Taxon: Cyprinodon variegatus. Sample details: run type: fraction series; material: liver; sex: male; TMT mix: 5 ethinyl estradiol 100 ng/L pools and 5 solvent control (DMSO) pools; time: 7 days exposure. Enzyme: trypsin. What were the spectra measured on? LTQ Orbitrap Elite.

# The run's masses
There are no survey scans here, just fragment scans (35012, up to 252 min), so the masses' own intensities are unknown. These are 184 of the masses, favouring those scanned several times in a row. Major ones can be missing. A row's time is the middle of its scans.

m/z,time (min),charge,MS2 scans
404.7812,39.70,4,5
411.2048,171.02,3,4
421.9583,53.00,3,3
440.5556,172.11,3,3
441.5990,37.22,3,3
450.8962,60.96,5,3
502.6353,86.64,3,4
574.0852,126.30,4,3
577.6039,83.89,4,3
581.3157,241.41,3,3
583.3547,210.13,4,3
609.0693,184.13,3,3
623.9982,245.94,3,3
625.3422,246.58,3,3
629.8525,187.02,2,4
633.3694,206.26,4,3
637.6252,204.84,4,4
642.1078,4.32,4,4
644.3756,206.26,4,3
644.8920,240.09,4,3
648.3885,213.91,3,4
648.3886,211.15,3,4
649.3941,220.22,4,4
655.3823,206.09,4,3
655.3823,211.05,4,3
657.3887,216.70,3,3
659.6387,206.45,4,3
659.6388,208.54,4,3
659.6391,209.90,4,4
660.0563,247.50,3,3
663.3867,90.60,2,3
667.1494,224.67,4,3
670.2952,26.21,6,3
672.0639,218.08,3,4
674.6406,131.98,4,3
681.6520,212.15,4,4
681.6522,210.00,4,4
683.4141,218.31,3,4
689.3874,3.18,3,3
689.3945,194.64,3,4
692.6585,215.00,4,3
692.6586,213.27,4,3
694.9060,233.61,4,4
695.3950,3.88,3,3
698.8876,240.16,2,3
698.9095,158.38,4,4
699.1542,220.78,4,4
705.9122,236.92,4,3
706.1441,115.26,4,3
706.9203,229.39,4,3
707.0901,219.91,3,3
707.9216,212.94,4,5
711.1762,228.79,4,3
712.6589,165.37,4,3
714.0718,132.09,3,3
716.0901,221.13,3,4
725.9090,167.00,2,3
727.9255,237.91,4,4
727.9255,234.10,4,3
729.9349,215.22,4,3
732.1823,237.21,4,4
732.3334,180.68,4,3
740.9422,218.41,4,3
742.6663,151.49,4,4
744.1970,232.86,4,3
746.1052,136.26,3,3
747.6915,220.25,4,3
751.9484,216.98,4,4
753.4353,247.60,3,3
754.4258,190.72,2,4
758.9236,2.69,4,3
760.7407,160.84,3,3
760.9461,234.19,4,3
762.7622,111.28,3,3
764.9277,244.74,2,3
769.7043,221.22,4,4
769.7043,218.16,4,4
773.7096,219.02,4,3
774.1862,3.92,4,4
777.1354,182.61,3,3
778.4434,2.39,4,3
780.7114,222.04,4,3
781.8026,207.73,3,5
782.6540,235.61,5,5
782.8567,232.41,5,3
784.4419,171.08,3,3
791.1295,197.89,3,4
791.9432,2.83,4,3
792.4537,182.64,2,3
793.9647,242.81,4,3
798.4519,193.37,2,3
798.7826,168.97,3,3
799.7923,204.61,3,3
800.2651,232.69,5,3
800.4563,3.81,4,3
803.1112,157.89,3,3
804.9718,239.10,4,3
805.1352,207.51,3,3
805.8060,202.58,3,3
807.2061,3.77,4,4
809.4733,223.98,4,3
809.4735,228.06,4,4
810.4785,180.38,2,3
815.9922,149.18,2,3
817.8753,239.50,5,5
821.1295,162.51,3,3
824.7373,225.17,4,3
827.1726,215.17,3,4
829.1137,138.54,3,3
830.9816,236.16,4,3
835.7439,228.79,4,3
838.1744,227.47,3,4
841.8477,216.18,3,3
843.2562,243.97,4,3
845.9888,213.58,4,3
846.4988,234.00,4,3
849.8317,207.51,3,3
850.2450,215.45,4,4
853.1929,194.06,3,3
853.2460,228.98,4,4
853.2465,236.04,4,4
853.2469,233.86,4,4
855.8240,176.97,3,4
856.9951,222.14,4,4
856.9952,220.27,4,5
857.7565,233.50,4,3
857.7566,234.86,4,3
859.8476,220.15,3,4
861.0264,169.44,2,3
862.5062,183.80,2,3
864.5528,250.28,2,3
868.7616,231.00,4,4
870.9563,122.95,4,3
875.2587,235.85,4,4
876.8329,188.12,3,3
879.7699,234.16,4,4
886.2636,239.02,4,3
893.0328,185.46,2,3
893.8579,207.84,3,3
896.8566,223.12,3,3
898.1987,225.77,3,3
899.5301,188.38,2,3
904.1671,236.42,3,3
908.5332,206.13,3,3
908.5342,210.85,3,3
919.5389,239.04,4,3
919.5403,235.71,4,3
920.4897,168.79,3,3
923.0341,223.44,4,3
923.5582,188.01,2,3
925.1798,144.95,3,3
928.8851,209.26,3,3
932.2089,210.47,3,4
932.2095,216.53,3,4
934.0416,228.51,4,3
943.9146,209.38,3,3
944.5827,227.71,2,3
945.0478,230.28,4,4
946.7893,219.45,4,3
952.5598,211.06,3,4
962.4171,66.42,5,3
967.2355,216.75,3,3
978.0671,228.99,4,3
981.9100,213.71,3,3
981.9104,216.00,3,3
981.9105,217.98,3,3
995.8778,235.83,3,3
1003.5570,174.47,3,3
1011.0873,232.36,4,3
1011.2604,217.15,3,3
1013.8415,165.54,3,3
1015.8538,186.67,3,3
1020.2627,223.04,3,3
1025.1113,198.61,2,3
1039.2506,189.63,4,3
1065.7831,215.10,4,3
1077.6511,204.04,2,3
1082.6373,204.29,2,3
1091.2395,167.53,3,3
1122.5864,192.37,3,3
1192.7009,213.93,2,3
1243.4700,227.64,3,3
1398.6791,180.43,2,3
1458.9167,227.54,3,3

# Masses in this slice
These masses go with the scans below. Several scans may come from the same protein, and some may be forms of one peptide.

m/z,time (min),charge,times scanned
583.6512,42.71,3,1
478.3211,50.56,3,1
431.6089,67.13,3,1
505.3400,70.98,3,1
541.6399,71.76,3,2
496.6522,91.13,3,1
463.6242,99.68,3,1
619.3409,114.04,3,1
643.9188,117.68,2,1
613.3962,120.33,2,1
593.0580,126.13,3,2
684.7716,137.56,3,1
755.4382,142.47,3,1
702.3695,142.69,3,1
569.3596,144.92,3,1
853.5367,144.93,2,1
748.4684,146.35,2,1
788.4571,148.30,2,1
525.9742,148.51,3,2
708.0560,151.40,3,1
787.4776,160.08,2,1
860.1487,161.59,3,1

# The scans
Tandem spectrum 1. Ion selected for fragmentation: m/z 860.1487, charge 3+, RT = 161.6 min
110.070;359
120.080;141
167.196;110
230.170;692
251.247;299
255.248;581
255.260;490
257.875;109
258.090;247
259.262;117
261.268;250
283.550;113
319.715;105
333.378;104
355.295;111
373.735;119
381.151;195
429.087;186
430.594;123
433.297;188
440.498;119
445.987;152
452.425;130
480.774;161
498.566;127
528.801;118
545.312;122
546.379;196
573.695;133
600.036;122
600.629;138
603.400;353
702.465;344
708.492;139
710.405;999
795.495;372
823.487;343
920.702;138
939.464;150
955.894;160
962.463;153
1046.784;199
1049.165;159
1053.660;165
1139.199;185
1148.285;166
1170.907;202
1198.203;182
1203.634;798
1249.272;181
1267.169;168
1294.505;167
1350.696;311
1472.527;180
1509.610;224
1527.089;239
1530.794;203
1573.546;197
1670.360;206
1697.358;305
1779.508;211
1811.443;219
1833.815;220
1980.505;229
Interpretation: [TMT6plex]-IFYGIHQDFPC[Carbamidomethyl]VAVVGLGK[TMT6plex]
Probability correct: 99%
Peak identities:
immonium H	110.070
immonium F	120.080
intact tag	230.170
int(HQD)	381.151
y2	433.297
b6++	480.774
y3	546.379
y4	603.400
y5	702.465
b4	710.405
a5	795.495
b5	823.487
b8	1203.634
b9	1350.696

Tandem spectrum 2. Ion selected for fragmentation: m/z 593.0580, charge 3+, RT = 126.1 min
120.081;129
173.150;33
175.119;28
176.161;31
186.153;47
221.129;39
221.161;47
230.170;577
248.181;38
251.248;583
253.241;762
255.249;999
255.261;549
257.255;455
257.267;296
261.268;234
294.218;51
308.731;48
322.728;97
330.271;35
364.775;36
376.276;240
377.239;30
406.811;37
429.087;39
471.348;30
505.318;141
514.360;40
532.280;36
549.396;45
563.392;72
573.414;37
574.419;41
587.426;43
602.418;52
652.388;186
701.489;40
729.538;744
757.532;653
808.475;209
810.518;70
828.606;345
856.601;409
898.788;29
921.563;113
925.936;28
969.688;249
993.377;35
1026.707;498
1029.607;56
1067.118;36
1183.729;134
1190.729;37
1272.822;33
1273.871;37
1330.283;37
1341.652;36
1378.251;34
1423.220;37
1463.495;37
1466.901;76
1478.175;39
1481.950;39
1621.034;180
Interpretation: [TMT6plex]-K[TMT6plex]GLVLGVFEK[TMT6plex]
Probability correct: 99%
Peak identities:
immonium F	120.081
intact tag	230.170
b1++	294.218
b2++	322.728
y1	376.276
y2	505.318
b7++	563.392
b1	587.426
y3	652.388
a3	729.538
b3	757.532
y5	808.475
a4	828.606
b4	856.601
y6	921.563
b5	969.688
b6	1026.707
y9	1190.729

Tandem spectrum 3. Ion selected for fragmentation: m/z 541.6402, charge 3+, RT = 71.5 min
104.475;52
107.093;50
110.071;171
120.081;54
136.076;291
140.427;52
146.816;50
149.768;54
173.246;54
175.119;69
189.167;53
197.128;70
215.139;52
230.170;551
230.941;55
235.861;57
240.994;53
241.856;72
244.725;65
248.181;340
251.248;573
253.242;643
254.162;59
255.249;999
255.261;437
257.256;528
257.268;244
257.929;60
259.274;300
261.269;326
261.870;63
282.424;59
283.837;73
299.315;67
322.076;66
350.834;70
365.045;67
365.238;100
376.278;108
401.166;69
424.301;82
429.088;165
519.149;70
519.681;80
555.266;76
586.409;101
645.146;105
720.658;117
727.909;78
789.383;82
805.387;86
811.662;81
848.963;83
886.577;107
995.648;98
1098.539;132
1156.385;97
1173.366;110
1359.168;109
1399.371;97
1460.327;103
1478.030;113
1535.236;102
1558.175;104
Interpretation: unknown

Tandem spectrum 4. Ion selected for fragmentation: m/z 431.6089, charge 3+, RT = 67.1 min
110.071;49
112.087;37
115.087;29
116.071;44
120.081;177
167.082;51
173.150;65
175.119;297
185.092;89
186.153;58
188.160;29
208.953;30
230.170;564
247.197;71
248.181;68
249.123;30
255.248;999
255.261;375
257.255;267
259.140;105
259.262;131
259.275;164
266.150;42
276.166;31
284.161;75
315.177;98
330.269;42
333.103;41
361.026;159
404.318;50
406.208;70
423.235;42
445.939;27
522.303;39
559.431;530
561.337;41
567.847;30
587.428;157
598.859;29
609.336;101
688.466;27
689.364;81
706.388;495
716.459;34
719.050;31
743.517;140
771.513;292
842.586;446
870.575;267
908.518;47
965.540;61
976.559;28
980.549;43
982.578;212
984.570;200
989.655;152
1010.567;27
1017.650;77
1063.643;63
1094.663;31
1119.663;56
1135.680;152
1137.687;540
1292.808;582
Interpretation: [TMT6plex]-K[TMT6plex]PSVFTR
Probability correct: 99%
Peak identities:
immonium R-NH3	112.087
immonium F	120.081
y1	175.119
intact tag	230.170
y2-NH3	259.140
int(PSV-H2O)	266.150
y2	276.166
int(PSV)	284.161
y3-NH3	406.208
y3	423.235
y4	522.303
a1	559.431
b1	587.428
y5	609.336
y6-NH3	689.364
y6	706.388
a3	743.517
b3	771.513
a4	842.586
b4	870.575
a5	989.655
b5	1017.650
parent	1292.808

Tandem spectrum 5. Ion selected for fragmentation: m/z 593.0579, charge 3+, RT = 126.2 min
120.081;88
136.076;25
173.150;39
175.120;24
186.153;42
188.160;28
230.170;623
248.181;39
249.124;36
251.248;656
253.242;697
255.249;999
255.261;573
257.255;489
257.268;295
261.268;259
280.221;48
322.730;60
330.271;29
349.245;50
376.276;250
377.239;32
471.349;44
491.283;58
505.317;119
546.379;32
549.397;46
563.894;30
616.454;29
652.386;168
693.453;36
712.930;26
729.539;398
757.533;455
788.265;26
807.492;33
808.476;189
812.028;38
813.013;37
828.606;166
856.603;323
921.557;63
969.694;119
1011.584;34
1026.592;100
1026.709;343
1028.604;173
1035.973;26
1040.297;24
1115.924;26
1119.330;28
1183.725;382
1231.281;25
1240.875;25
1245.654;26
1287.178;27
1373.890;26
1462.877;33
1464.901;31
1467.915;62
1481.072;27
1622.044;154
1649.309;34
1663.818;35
Same precursor as scan 2 and at about the same time. The peaks in common include that scan's b4, b5, b6, y1, y2, y3, y5 and y6.
Interpretation: [TMT6plex]-K[TMT6plex]GLVLGVFEK[TMT6plex]
Probability correct: 99%
Peak identities:
immonium F	120.081
intact tag	230.170
b2++	322.730
y1	376.276
y2	505.317
a2	616.454
y3	652.386
a3	729.539
b3	757.533
y5	808.476
a4	828.606
b4	856.603
y6	921.557
b5	969.694
b6	1026.709

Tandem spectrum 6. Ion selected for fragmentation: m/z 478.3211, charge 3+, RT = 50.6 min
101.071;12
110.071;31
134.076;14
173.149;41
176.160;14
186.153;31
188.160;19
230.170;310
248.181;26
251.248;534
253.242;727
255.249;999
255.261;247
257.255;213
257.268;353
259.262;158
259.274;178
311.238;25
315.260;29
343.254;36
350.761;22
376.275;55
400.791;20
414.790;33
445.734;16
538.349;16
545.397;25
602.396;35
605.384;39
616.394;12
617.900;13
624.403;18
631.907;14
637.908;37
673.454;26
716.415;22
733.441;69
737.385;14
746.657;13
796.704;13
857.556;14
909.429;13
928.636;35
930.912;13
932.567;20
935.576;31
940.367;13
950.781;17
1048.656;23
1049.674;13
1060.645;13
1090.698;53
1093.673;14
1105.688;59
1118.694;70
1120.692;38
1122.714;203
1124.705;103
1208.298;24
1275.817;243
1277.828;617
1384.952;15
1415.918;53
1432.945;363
Interpretation: [TMT6plex]-LK[TMT6plex]GASAAK[TMT6plex]
Probability correct: 50%
Peak identities:
intact tag	230.170
a1	315.260
b1	343.254
b2++	350.761
y1	376.275
b4++	414.790
y4	605.384
y6-NH3	716.415
y6	733.441
y7	1090.698
parent	1432.945

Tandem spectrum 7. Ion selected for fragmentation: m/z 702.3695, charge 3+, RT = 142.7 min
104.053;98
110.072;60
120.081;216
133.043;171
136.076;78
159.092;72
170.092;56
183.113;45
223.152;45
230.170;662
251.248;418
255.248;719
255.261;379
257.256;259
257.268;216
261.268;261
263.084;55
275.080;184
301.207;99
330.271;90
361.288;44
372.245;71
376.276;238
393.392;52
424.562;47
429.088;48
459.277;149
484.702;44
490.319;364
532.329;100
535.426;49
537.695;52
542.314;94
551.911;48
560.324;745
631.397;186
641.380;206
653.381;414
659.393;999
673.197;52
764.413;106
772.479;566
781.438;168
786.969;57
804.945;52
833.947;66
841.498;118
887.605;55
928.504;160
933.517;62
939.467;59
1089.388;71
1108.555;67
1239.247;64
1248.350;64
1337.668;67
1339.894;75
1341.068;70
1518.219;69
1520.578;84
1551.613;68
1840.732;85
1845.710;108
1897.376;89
Interpretation: [TMT6plex]-AASTVLC[Carbamidomethyl]NMFQYNK[TMT6plex]
Probability correct: 99%
Peak identities:
immonium M	104.053
immonium F	120.081
immonium C(cam)	133.043
immonium Y	136.076
intact tag	230.170
int(C[Carbamidomethyl]N)	275.080
b1	301.207
b2	372.245
y1	376.276
b3	459.277
y2	490.319
a4	532.329
b4-H2O	542.314
b4	560.324
a5	631.397
b5-H2O	641.380
y3	653.381
b5	659.393
y4-NH3	764.413
b6	772.479
y4	781.438
y5	928.504

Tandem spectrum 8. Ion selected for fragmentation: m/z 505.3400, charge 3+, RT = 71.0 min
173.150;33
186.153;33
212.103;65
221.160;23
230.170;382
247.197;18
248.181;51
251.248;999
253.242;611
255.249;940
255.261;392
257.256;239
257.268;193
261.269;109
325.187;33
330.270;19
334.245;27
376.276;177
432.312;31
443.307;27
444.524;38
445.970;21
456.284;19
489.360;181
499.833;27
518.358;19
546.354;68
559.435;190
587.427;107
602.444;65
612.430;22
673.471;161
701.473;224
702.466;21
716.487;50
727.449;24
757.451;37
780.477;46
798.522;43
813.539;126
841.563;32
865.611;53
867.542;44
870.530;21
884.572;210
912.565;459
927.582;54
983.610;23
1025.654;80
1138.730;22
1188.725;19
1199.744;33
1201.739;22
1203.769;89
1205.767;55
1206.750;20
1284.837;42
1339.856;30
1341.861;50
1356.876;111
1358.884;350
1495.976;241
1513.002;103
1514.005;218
Interpretation: [TMT6plex]-K[TMT6plex]NPNILK[TMT6plex]
Probability correct: 99%
Peak identities:
intact tag	230.170
int(PNI)	325.187
y1	376.276
y2	489.360
a1	559.435
b1	587.427
y3	602.444
a2	673.471
b2	701.473
y4	716.487
b3	798.522
y5	813.539
a4	884.572
b4	912.565
y6	927.582
b5	1025.654
b6	1138.730
parent	1514.005

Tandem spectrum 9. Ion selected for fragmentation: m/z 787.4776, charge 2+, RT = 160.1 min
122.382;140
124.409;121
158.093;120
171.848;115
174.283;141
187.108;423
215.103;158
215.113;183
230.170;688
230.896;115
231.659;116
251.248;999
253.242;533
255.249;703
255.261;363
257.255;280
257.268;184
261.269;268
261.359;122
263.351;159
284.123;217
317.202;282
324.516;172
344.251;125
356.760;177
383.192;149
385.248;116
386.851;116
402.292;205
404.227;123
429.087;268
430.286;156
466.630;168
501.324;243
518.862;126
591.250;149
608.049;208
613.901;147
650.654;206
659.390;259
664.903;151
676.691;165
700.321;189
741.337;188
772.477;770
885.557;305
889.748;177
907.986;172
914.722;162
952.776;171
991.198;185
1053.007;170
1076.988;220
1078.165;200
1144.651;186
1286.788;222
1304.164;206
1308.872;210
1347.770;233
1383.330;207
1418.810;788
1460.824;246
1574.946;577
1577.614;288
Interpretation: [TMT6plex]-SLASAIIVLTGSGR
Probability correct: 70%
Peak identities:
y1-NH3	158.093
y2-NH3	215.113
intact tag	230.170
b1	317.202
a2	402.292
b2	430.286
b3	501.324
b5	659.390
b6	772.477
b7	885.557
y12	1144.651

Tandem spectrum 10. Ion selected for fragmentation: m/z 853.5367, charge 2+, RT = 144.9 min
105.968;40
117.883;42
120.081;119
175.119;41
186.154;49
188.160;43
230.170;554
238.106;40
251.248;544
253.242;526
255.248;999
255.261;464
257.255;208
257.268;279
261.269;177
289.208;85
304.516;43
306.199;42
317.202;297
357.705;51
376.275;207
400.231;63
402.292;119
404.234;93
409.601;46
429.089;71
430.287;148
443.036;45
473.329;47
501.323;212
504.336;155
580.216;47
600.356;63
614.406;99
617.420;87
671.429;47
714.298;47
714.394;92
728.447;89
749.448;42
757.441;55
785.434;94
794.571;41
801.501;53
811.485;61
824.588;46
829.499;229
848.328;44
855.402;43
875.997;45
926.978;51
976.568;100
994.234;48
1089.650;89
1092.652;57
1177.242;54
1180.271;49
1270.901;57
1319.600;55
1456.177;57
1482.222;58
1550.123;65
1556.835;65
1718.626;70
Interpretation: [TMT6plex]-SLALGGTFIIQK[TMT6plex]
Probability correct: 99%
Peak identities:
immonium F	120.081
intact tag	230.170
a1	289.208
b1	317.202
y1	376.275
a2	402.292
b2	430.287
a3	473.329
b3	501.323
y2	504.336
b4	614.406
y3	617.420
b5	671.429
b6	728.447
a7	801.501
b7-H2O	811.485
b7	829.499
b8	976.568
b9	1089.650
y8	1092.652

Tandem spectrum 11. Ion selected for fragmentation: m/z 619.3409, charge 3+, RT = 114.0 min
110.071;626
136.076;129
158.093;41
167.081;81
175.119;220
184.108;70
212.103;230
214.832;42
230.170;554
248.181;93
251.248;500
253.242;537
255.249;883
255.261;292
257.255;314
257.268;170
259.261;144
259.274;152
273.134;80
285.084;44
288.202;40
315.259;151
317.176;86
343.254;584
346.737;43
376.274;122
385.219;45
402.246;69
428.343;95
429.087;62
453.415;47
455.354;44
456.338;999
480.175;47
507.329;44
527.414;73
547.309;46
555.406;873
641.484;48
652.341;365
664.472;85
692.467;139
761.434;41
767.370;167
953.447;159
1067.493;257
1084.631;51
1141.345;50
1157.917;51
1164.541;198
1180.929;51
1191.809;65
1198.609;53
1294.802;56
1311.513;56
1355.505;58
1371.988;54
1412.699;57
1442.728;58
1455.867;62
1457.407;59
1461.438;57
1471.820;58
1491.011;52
Interpretation: [TMT6plex]-IIVHPNWDSYNIR
Probability correct: 99%
Peak identities:
immonium H	110.071
immonium Y	136.076
y1-NH3	158.093
y1	175.119
int(PN-CO)	184.108
int(PN)	212.103
intact tag	230.170
y2	288.202
a1	315.259
b1	343.254
b4++	346.737
y3-NH3	385.219
y3	402.246
a2	428.343
b2	456.338
int(DSYN)	480.175
a3	527.414
b3	555.406
y5	652.341
a4	664.472
b4	692.467
y6	767.370
y7	953.447
y8	1067.493
y9	1164.541

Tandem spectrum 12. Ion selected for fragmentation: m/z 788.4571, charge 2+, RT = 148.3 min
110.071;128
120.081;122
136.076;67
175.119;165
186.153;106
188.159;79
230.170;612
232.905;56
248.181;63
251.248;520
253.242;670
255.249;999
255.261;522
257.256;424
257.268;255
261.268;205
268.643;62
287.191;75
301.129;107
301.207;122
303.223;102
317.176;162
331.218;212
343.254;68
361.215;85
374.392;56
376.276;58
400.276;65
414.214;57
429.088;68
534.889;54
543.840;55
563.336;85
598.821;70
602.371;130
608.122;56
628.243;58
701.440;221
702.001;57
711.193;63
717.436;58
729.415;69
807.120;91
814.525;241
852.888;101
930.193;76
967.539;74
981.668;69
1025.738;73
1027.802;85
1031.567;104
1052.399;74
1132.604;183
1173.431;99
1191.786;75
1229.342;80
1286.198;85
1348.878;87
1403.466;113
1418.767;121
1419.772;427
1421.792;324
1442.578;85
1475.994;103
Interpretation: [TMT6plex]-TITGVLWNLSSR
Probability correct: 90%
Peak identities:
y1	175.119
intact tag	230.170
a1	303.223
b1	331.218
b4	602.371
b5	701.440
b6	814.525
y9	1031.567
y10	1132.604

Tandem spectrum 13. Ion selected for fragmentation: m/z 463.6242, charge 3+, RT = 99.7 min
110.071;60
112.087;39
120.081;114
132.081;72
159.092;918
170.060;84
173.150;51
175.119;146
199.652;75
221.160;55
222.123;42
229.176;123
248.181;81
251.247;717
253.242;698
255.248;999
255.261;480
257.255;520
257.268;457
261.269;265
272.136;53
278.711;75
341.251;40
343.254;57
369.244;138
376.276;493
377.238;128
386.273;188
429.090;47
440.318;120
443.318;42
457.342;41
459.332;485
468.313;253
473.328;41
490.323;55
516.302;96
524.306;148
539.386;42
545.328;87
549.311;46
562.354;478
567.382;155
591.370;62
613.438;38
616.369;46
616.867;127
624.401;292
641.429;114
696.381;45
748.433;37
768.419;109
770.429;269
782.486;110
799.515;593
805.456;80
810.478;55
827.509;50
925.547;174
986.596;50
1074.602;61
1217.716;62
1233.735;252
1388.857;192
Interpretation: [TMT6plex]-RVVGWWK[TMT6plex]
Probability correct: 99%
Peak identities:
immonium R-NH3	112.087
immonium W	159.092
y1	376.276
b1	386.273
a2	457.342
b2-NH3	468.313
y2-NH3	545.328
y2	562.354
b3-NH3	567.382
a4	613.438
b4-NH3	624.401
b4	641.429
y3	748.433
a5	799.515
y4	805.456
b5-NH3	810.478
b5	827.509
parent	1388.857

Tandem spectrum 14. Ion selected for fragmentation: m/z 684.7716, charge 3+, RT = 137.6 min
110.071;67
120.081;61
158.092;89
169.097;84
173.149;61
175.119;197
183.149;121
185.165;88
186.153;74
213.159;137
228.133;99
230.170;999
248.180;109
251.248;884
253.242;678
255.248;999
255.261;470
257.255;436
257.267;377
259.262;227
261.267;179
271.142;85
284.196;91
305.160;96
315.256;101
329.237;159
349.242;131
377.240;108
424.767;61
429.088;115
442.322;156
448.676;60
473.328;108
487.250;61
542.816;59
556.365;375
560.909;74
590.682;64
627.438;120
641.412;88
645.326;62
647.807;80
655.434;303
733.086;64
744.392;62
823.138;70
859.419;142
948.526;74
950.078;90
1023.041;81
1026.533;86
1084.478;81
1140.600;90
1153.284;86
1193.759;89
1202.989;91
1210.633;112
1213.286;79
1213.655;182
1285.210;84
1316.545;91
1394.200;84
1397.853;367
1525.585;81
Interpretation: [TMT6plex]-VLNVPILLNSEVK[TMT6plex]R
Probability correct: 60%
Peak identities:
y1-NH3	158.092
y1	175.119
intact tag	230.170
b1	329.237
b2	442.322
b3	556.365
a4	627.438
b4	655.434
y10	1397.853

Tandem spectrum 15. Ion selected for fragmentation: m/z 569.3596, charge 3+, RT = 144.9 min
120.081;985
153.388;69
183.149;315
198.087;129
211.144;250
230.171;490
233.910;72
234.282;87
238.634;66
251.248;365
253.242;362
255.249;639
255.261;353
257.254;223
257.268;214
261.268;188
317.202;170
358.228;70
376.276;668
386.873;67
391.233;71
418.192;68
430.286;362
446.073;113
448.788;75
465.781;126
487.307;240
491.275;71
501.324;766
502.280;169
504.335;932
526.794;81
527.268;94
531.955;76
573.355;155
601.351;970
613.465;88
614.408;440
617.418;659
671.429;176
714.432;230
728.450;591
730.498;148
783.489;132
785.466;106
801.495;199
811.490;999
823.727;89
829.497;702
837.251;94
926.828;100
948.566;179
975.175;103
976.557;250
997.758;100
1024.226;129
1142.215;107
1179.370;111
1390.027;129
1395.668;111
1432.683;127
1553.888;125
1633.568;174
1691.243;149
The same neutral mass as scan 10, at another charge and at about the same time. Shared peaks include scan 10's b4, b5, b6, b7, b8, y1, y2 and y3.
Interpretation: [TMT6plex]-SLALGGTFIIQK[TMT6plex]
Probability correct: 99%
Peak identities:
immonium F	120.081
intact tag	230.171
b1	317.202
y1	376.276
b2	430.286
y2-NH3	487.307
b3	501.324
y2	504.335
b4	614.408
y3	617.418
b5	671.429
b6	728.450
y4	730.498
b7-H2O	811.490
b7	829.497
a8	948.566
b8	976.557

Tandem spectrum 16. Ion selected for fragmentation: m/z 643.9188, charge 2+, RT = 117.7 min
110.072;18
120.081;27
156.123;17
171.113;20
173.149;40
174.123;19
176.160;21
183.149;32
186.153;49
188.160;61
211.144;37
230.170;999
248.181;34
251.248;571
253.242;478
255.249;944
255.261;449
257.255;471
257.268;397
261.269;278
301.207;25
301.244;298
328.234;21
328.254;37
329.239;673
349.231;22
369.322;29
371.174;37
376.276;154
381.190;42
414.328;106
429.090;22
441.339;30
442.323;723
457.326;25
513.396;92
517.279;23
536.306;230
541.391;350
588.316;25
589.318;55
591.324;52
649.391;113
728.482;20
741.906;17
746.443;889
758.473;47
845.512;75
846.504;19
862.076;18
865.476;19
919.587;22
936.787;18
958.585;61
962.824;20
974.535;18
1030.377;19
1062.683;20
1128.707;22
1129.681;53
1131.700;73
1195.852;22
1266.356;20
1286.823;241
Interpretation: [TMT6plex]-VLVPLC[Carbamidomethyl]K[TMT6plex]
Probability correct: 99%
Peak identities:
intact tag	230.170
a1	301.244
b1	329.239
int(PLC[Carbamidomethyl])	371.174
y1	376.276
a2	414.328
b2	442.323
a3	513.396
y2	536.306
b3	541.391
y3	649.391
y4	746.443
y5	845.512
parent	1286.823

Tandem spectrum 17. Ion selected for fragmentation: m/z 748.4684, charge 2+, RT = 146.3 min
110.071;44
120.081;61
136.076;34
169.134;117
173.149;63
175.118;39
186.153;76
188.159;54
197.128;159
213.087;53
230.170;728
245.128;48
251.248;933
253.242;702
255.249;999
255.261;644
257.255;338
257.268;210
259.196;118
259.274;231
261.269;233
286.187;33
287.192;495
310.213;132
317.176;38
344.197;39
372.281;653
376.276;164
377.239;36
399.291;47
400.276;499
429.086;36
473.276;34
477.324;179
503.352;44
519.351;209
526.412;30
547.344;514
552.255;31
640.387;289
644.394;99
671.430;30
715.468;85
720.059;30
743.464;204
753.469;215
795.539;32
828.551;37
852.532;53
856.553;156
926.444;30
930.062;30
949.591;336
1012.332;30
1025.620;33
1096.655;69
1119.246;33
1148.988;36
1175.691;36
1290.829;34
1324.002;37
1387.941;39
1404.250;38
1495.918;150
Interpretation: [TMT6plex]-GIFPVLYTK[TMT6plex]
Probability correct: 99%
Peak identities:
immonium F	120.081
immonium Y	136.076
intact tag	230.170
a1	259.196
b1	287.192
int(PVL)	310.213
int(FPV)	344.197
a2	372.281
y1	376.276
y4++	377.239
b2	400.276
int(PVLY)	473.276
y2	477.324
a3	519.351
b3	547.344
y3	640.387
b4	644.394
a5	715.468
b5	743.464
y4	753.469
a6	828.551
y5	852.532
b6	856.553
y6	949.591
y7	1096.655

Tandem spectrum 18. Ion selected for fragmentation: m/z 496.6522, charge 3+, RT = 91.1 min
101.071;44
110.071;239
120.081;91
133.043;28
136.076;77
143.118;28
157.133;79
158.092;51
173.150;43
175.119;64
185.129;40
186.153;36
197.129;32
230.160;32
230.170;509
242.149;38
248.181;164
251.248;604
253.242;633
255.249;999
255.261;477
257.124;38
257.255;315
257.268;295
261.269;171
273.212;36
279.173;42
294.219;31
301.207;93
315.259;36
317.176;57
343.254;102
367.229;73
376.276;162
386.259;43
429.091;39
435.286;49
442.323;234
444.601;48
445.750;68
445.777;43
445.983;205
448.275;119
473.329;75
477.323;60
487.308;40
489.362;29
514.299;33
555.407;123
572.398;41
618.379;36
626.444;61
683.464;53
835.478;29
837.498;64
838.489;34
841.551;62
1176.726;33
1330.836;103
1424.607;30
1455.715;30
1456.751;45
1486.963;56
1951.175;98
Interpretation: none found

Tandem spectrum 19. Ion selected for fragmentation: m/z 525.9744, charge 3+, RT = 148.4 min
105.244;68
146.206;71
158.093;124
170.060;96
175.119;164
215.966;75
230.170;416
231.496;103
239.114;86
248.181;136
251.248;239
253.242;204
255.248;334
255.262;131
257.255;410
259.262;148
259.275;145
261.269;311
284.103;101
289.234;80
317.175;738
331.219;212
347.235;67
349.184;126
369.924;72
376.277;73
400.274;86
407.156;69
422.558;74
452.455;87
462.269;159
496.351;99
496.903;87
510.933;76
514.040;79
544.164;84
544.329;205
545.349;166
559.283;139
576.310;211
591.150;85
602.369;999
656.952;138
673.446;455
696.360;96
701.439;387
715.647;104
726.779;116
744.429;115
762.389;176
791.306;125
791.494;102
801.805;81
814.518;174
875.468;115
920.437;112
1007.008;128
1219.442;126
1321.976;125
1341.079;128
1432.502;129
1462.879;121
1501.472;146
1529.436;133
Same neutral mass as scan 12, at another charge and at about the same time. Shared peaks include that scan's b1, b4, b5, b6 and y1.
Interpretation: [TMT6plex]-TITGVLWNLSSR
Probability correct: 99%
Peak identities:
y1-NH3	158.093
y1	175.119
intact tag	230.170
b1	331.219
y3	349.184
y4	462.269
b3	545.349
y5-NH3	559.283
y5	576.310
b4	602.369
a5	673.446
b5	701.439
y6	762.389
b6	814.518
y7	875.468

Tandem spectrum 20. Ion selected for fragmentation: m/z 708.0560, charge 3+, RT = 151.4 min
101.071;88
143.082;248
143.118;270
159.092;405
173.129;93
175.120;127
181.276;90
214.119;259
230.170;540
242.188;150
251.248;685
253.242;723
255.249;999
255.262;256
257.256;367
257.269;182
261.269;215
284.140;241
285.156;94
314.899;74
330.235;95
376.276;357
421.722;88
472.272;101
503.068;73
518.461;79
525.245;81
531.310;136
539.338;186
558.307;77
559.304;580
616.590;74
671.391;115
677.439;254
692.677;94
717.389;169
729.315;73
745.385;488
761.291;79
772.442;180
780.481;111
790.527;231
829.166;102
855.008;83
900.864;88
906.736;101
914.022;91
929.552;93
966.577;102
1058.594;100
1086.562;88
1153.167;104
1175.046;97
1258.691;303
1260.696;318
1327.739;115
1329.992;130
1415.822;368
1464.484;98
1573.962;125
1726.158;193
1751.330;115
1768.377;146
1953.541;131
Interpretation: [TMT6plex]-QNSWPWQVSLQYK[TMT6plex]
Probability correct: 99%
Peak identities:
immonium Q	101.071
immonium W	159.092
intact tag	230.170
a1	330.235
y1	376.276
b2	472.272
a3	531.310
y2	539.338
b3	559.304
a4	717.389
b4	745.385
y4	780.481
y6	966.577

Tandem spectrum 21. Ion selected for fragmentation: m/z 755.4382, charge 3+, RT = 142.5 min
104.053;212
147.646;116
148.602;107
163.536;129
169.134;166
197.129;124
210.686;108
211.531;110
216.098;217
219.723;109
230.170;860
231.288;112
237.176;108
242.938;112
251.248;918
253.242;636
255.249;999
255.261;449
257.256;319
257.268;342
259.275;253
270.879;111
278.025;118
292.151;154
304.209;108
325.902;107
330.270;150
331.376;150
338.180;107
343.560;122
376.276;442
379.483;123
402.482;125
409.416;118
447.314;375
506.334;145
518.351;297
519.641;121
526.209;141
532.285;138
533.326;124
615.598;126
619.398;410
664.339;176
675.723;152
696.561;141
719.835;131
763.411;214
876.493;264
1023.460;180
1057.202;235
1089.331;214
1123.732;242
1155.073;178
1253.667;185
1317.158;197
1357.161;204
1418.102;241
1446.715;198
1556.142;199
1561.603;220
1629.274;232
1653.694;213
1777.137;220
Interpretation: TNTPLHVIIVGAGMAGLTAAK[TMT6plex]
Probability correct: 90%
Peak identities:
immonium M	104.053
b2	216.098
intact tag	230.170
y1	376.276
y2	447.314
y3	518.351
y4	619.398
b6	664.339
b7	763.411
b8	876.493

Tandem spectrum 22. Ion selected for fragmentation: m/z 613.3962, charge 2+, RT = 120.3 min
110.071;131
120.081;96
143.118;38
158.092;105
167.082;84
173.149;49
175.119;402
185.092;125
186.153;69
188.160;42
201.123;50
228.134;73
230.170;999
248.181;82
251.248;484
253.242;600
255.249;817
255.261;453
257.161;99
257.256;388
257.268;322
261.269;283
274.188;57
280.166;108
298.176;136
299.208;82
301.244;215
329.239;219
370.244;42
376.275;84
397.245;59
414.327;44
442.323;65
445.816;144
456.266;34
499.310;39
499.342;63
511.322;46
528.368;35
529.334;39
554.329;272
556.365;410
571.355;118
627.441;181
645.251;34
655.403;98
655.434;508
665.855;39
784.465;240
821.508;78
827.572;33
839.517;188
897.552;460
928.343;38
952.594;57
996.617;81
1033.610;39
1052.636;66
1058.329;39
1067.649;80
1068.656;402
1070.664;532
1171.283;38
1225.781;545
Interpretation: [TMT6plex]-VLGGVPSLVR
Probability correct: 99%
Peak identities:
y1-NH3	158.092
y1	175.119
int(LGG)	228.134
intact tag	230.170
y2-NH3	257.161
y2	274.188
int(PSL-H2O)	280.166
int(PSL)	298.176
a1	301.244
b1	329.239
y3-NH3	370.244
int(VPSL)	397.245
a2	414.327
b2	442.323
b3	499.342
a4	528.368
y5-NH3	554.329
b4	556.365
y5	571.355
a5	627.441
b5	655.434
y8	784.465
b7-H2O	821.508
b7	839.517
y9	897.552
b8	952.594
parent	1225.781

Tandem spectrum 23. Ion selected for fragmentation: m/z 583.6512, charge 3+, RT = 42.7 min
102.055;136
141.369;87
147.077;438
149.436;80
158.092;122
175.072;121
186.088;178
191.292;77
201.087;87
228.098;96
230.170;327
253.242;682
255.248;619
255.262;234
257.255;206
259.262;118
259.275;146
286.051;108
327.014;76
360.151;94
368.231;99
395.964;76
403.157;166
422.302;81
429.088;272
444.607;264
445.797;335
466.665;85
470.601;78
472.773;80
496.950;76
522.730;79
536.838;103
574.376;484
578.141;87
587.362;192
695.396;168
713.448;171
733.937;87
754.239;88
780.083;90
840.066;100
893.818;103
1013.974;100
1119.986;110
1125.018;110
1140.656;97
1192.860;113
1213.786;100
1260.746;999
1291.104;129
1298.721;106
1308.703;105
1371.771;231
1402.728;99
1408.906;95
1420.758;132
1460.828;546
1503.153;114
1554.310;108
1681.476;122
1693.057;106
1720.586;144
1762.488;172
Interpretation: SSNAESTQTIRPTK[TMT6plex]
Probability correct: 99%
Peak identities:
immonium E	102.055
a2	147.077
b2	175.072
intact tag	230.170
b4	360.151
y7++	536.838
y3	574.376
y8++	587.362
y10++	695.396
y4-NH3	713.448
y9	1260.746
y10-H2O	1371.771
y11	1460.828

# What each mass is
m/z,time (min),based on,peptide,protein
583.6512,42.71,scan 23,SSNAESTQTIRPTK[TMT6plex],chymotrypsin (A0A3Q2C965)
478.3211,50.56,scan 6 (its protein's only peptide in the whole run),[TMT6plex]-LK[TMT6plex]GASAAK[TMT6plex] (uncertain),"Mitochondrial transcription termination factor 4 (A0A3Q2EG82), if the peptide is right (rests on one peptide)"
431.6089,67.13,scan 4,[TMT6plex]-K[TMT6plex]PSVFTR,pancreatic elastase II (A0A3Q2DT34)
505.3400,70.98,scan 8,[TMT6plex]-K[TMT6plex]NPNILK[TMT6plex],Amine oxidase (A0A3Q2EIN7)
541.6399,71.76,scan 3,no label,-
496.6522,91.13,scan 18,no label,-
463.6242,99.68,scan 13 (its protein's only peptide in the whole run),[TMT6plex]-RVVGWWK[TMT6plex],ADP-ribosylation factor-like 6 interacting protein 1 (A0A3Q2CC46) (rests on one peptide)
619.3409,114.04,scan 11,[TMT6plex]-IIVHPNWDSYNIR,pancreatic elastase II (A0A3Q2DT34)
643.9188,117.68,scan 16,[TMT6plex]-VLVPLC[Carbamidomethyl]K[TMT6plex],Plakophilin 3b (A0A3Q2CJP1)
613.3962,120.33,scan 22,[TMT6plex]-VLGGVPSLVR,Plakophilin 3b (A0A3Q2CJP1)
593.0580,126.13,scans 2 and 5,[TMT6plex]-K[TMT6plex]GLVLGVFEK[TMT6plex],Cytosol aminopeptidase (A0A3Q2CQQ2)
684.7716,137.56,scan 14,[TMT6plex]-VLNVPILLNSEVK[TMT6plex]R (uncertain),"Amine oxidase (A0A3Q2EIN7), if the peptide is right"
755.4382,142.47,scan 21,TNTPLHVIIVGAGMAGLTAAK[TMT6plex],Amine oxidase (A0A3Q2EIN7)
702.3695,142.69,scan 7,[TMT6plex]-AASTVLC[Carbamidomethyl]NMFQYNK[TMT6plex],Plakophilin 3b (A0A3Q2CJP1)
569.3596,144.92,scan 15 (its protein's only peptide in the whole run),[TMT6plex]-SLALGGTFIIQK[TMT6plex],Chromosome 11 open reading frame 54 (A0A3Q2CDL4) (rests on one peptide)
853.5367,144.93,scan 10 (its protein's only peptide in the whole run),[TMT6plex]-SLALGGTFIIQK[TMT6plex],Chromosome 11 open reading frame 54 (A0A3Q2CDL4) (rests on one peptide)
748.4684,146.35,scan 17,[TMT6plex]-GIFPVLYTK[TMT6plex],Pyruvate kinase (A0A3Q2DAL9)
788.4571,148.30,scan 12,[TMT6plex]-TITGVLWNLSSR,Plakophilin 3b (A0A3Q2CJP1)
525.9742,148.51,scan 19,[TMT6plex]-TITGVLWNLSSR,Plakophilin 3b (A0A3Q2CJP1)
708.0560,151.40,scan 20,[TMT6plex]-QNSWPWQVSLQYK[TMT6plex],pancreatic elastase II (A0A3Q2DT34)
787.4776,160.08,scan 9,[TMT6plex]-SLASAIIVLTGSGR (uncertain),"Pyruvate kinase (A0A3Q2DAL9), if the peptide is right"
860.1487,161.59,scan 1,[TMT6plex]-IFYGIHQDFPC[Carbamidomethyl]VAVVGLGK[TMT6plex],Cytosol aminopeptidase (A0A3Q2CQQ2)

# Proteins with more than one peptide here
- Scans 1, 2 and 5: 2 peptides of Cytosol aminopeptidase (A0A3Q2CQQ2). These scans cover residues 31-40 and 82-100 of its 516 residues.
- Scans 4, 11 and 20: 3 peptides of pancreatic elastase II (A0A3Q2DT34). These scans cover residues 36-48, 103-115 and 244-250 of its 282 residues.
- Scans 7, 12, 16, 19 and 22: 4 peptides of Plakophilin 3b (A0A3Q2CJP1). These scans cover residues 338-347, 401-412, 431-437 and 756-769 of its 789 residues.
- Scans 8 and 21: 2 peptides of Amine oxidase (A0A3Q2EIN7). These scans cover residues 74-94 and 180-186 of its 533 residues. Scan 14 may belong here too.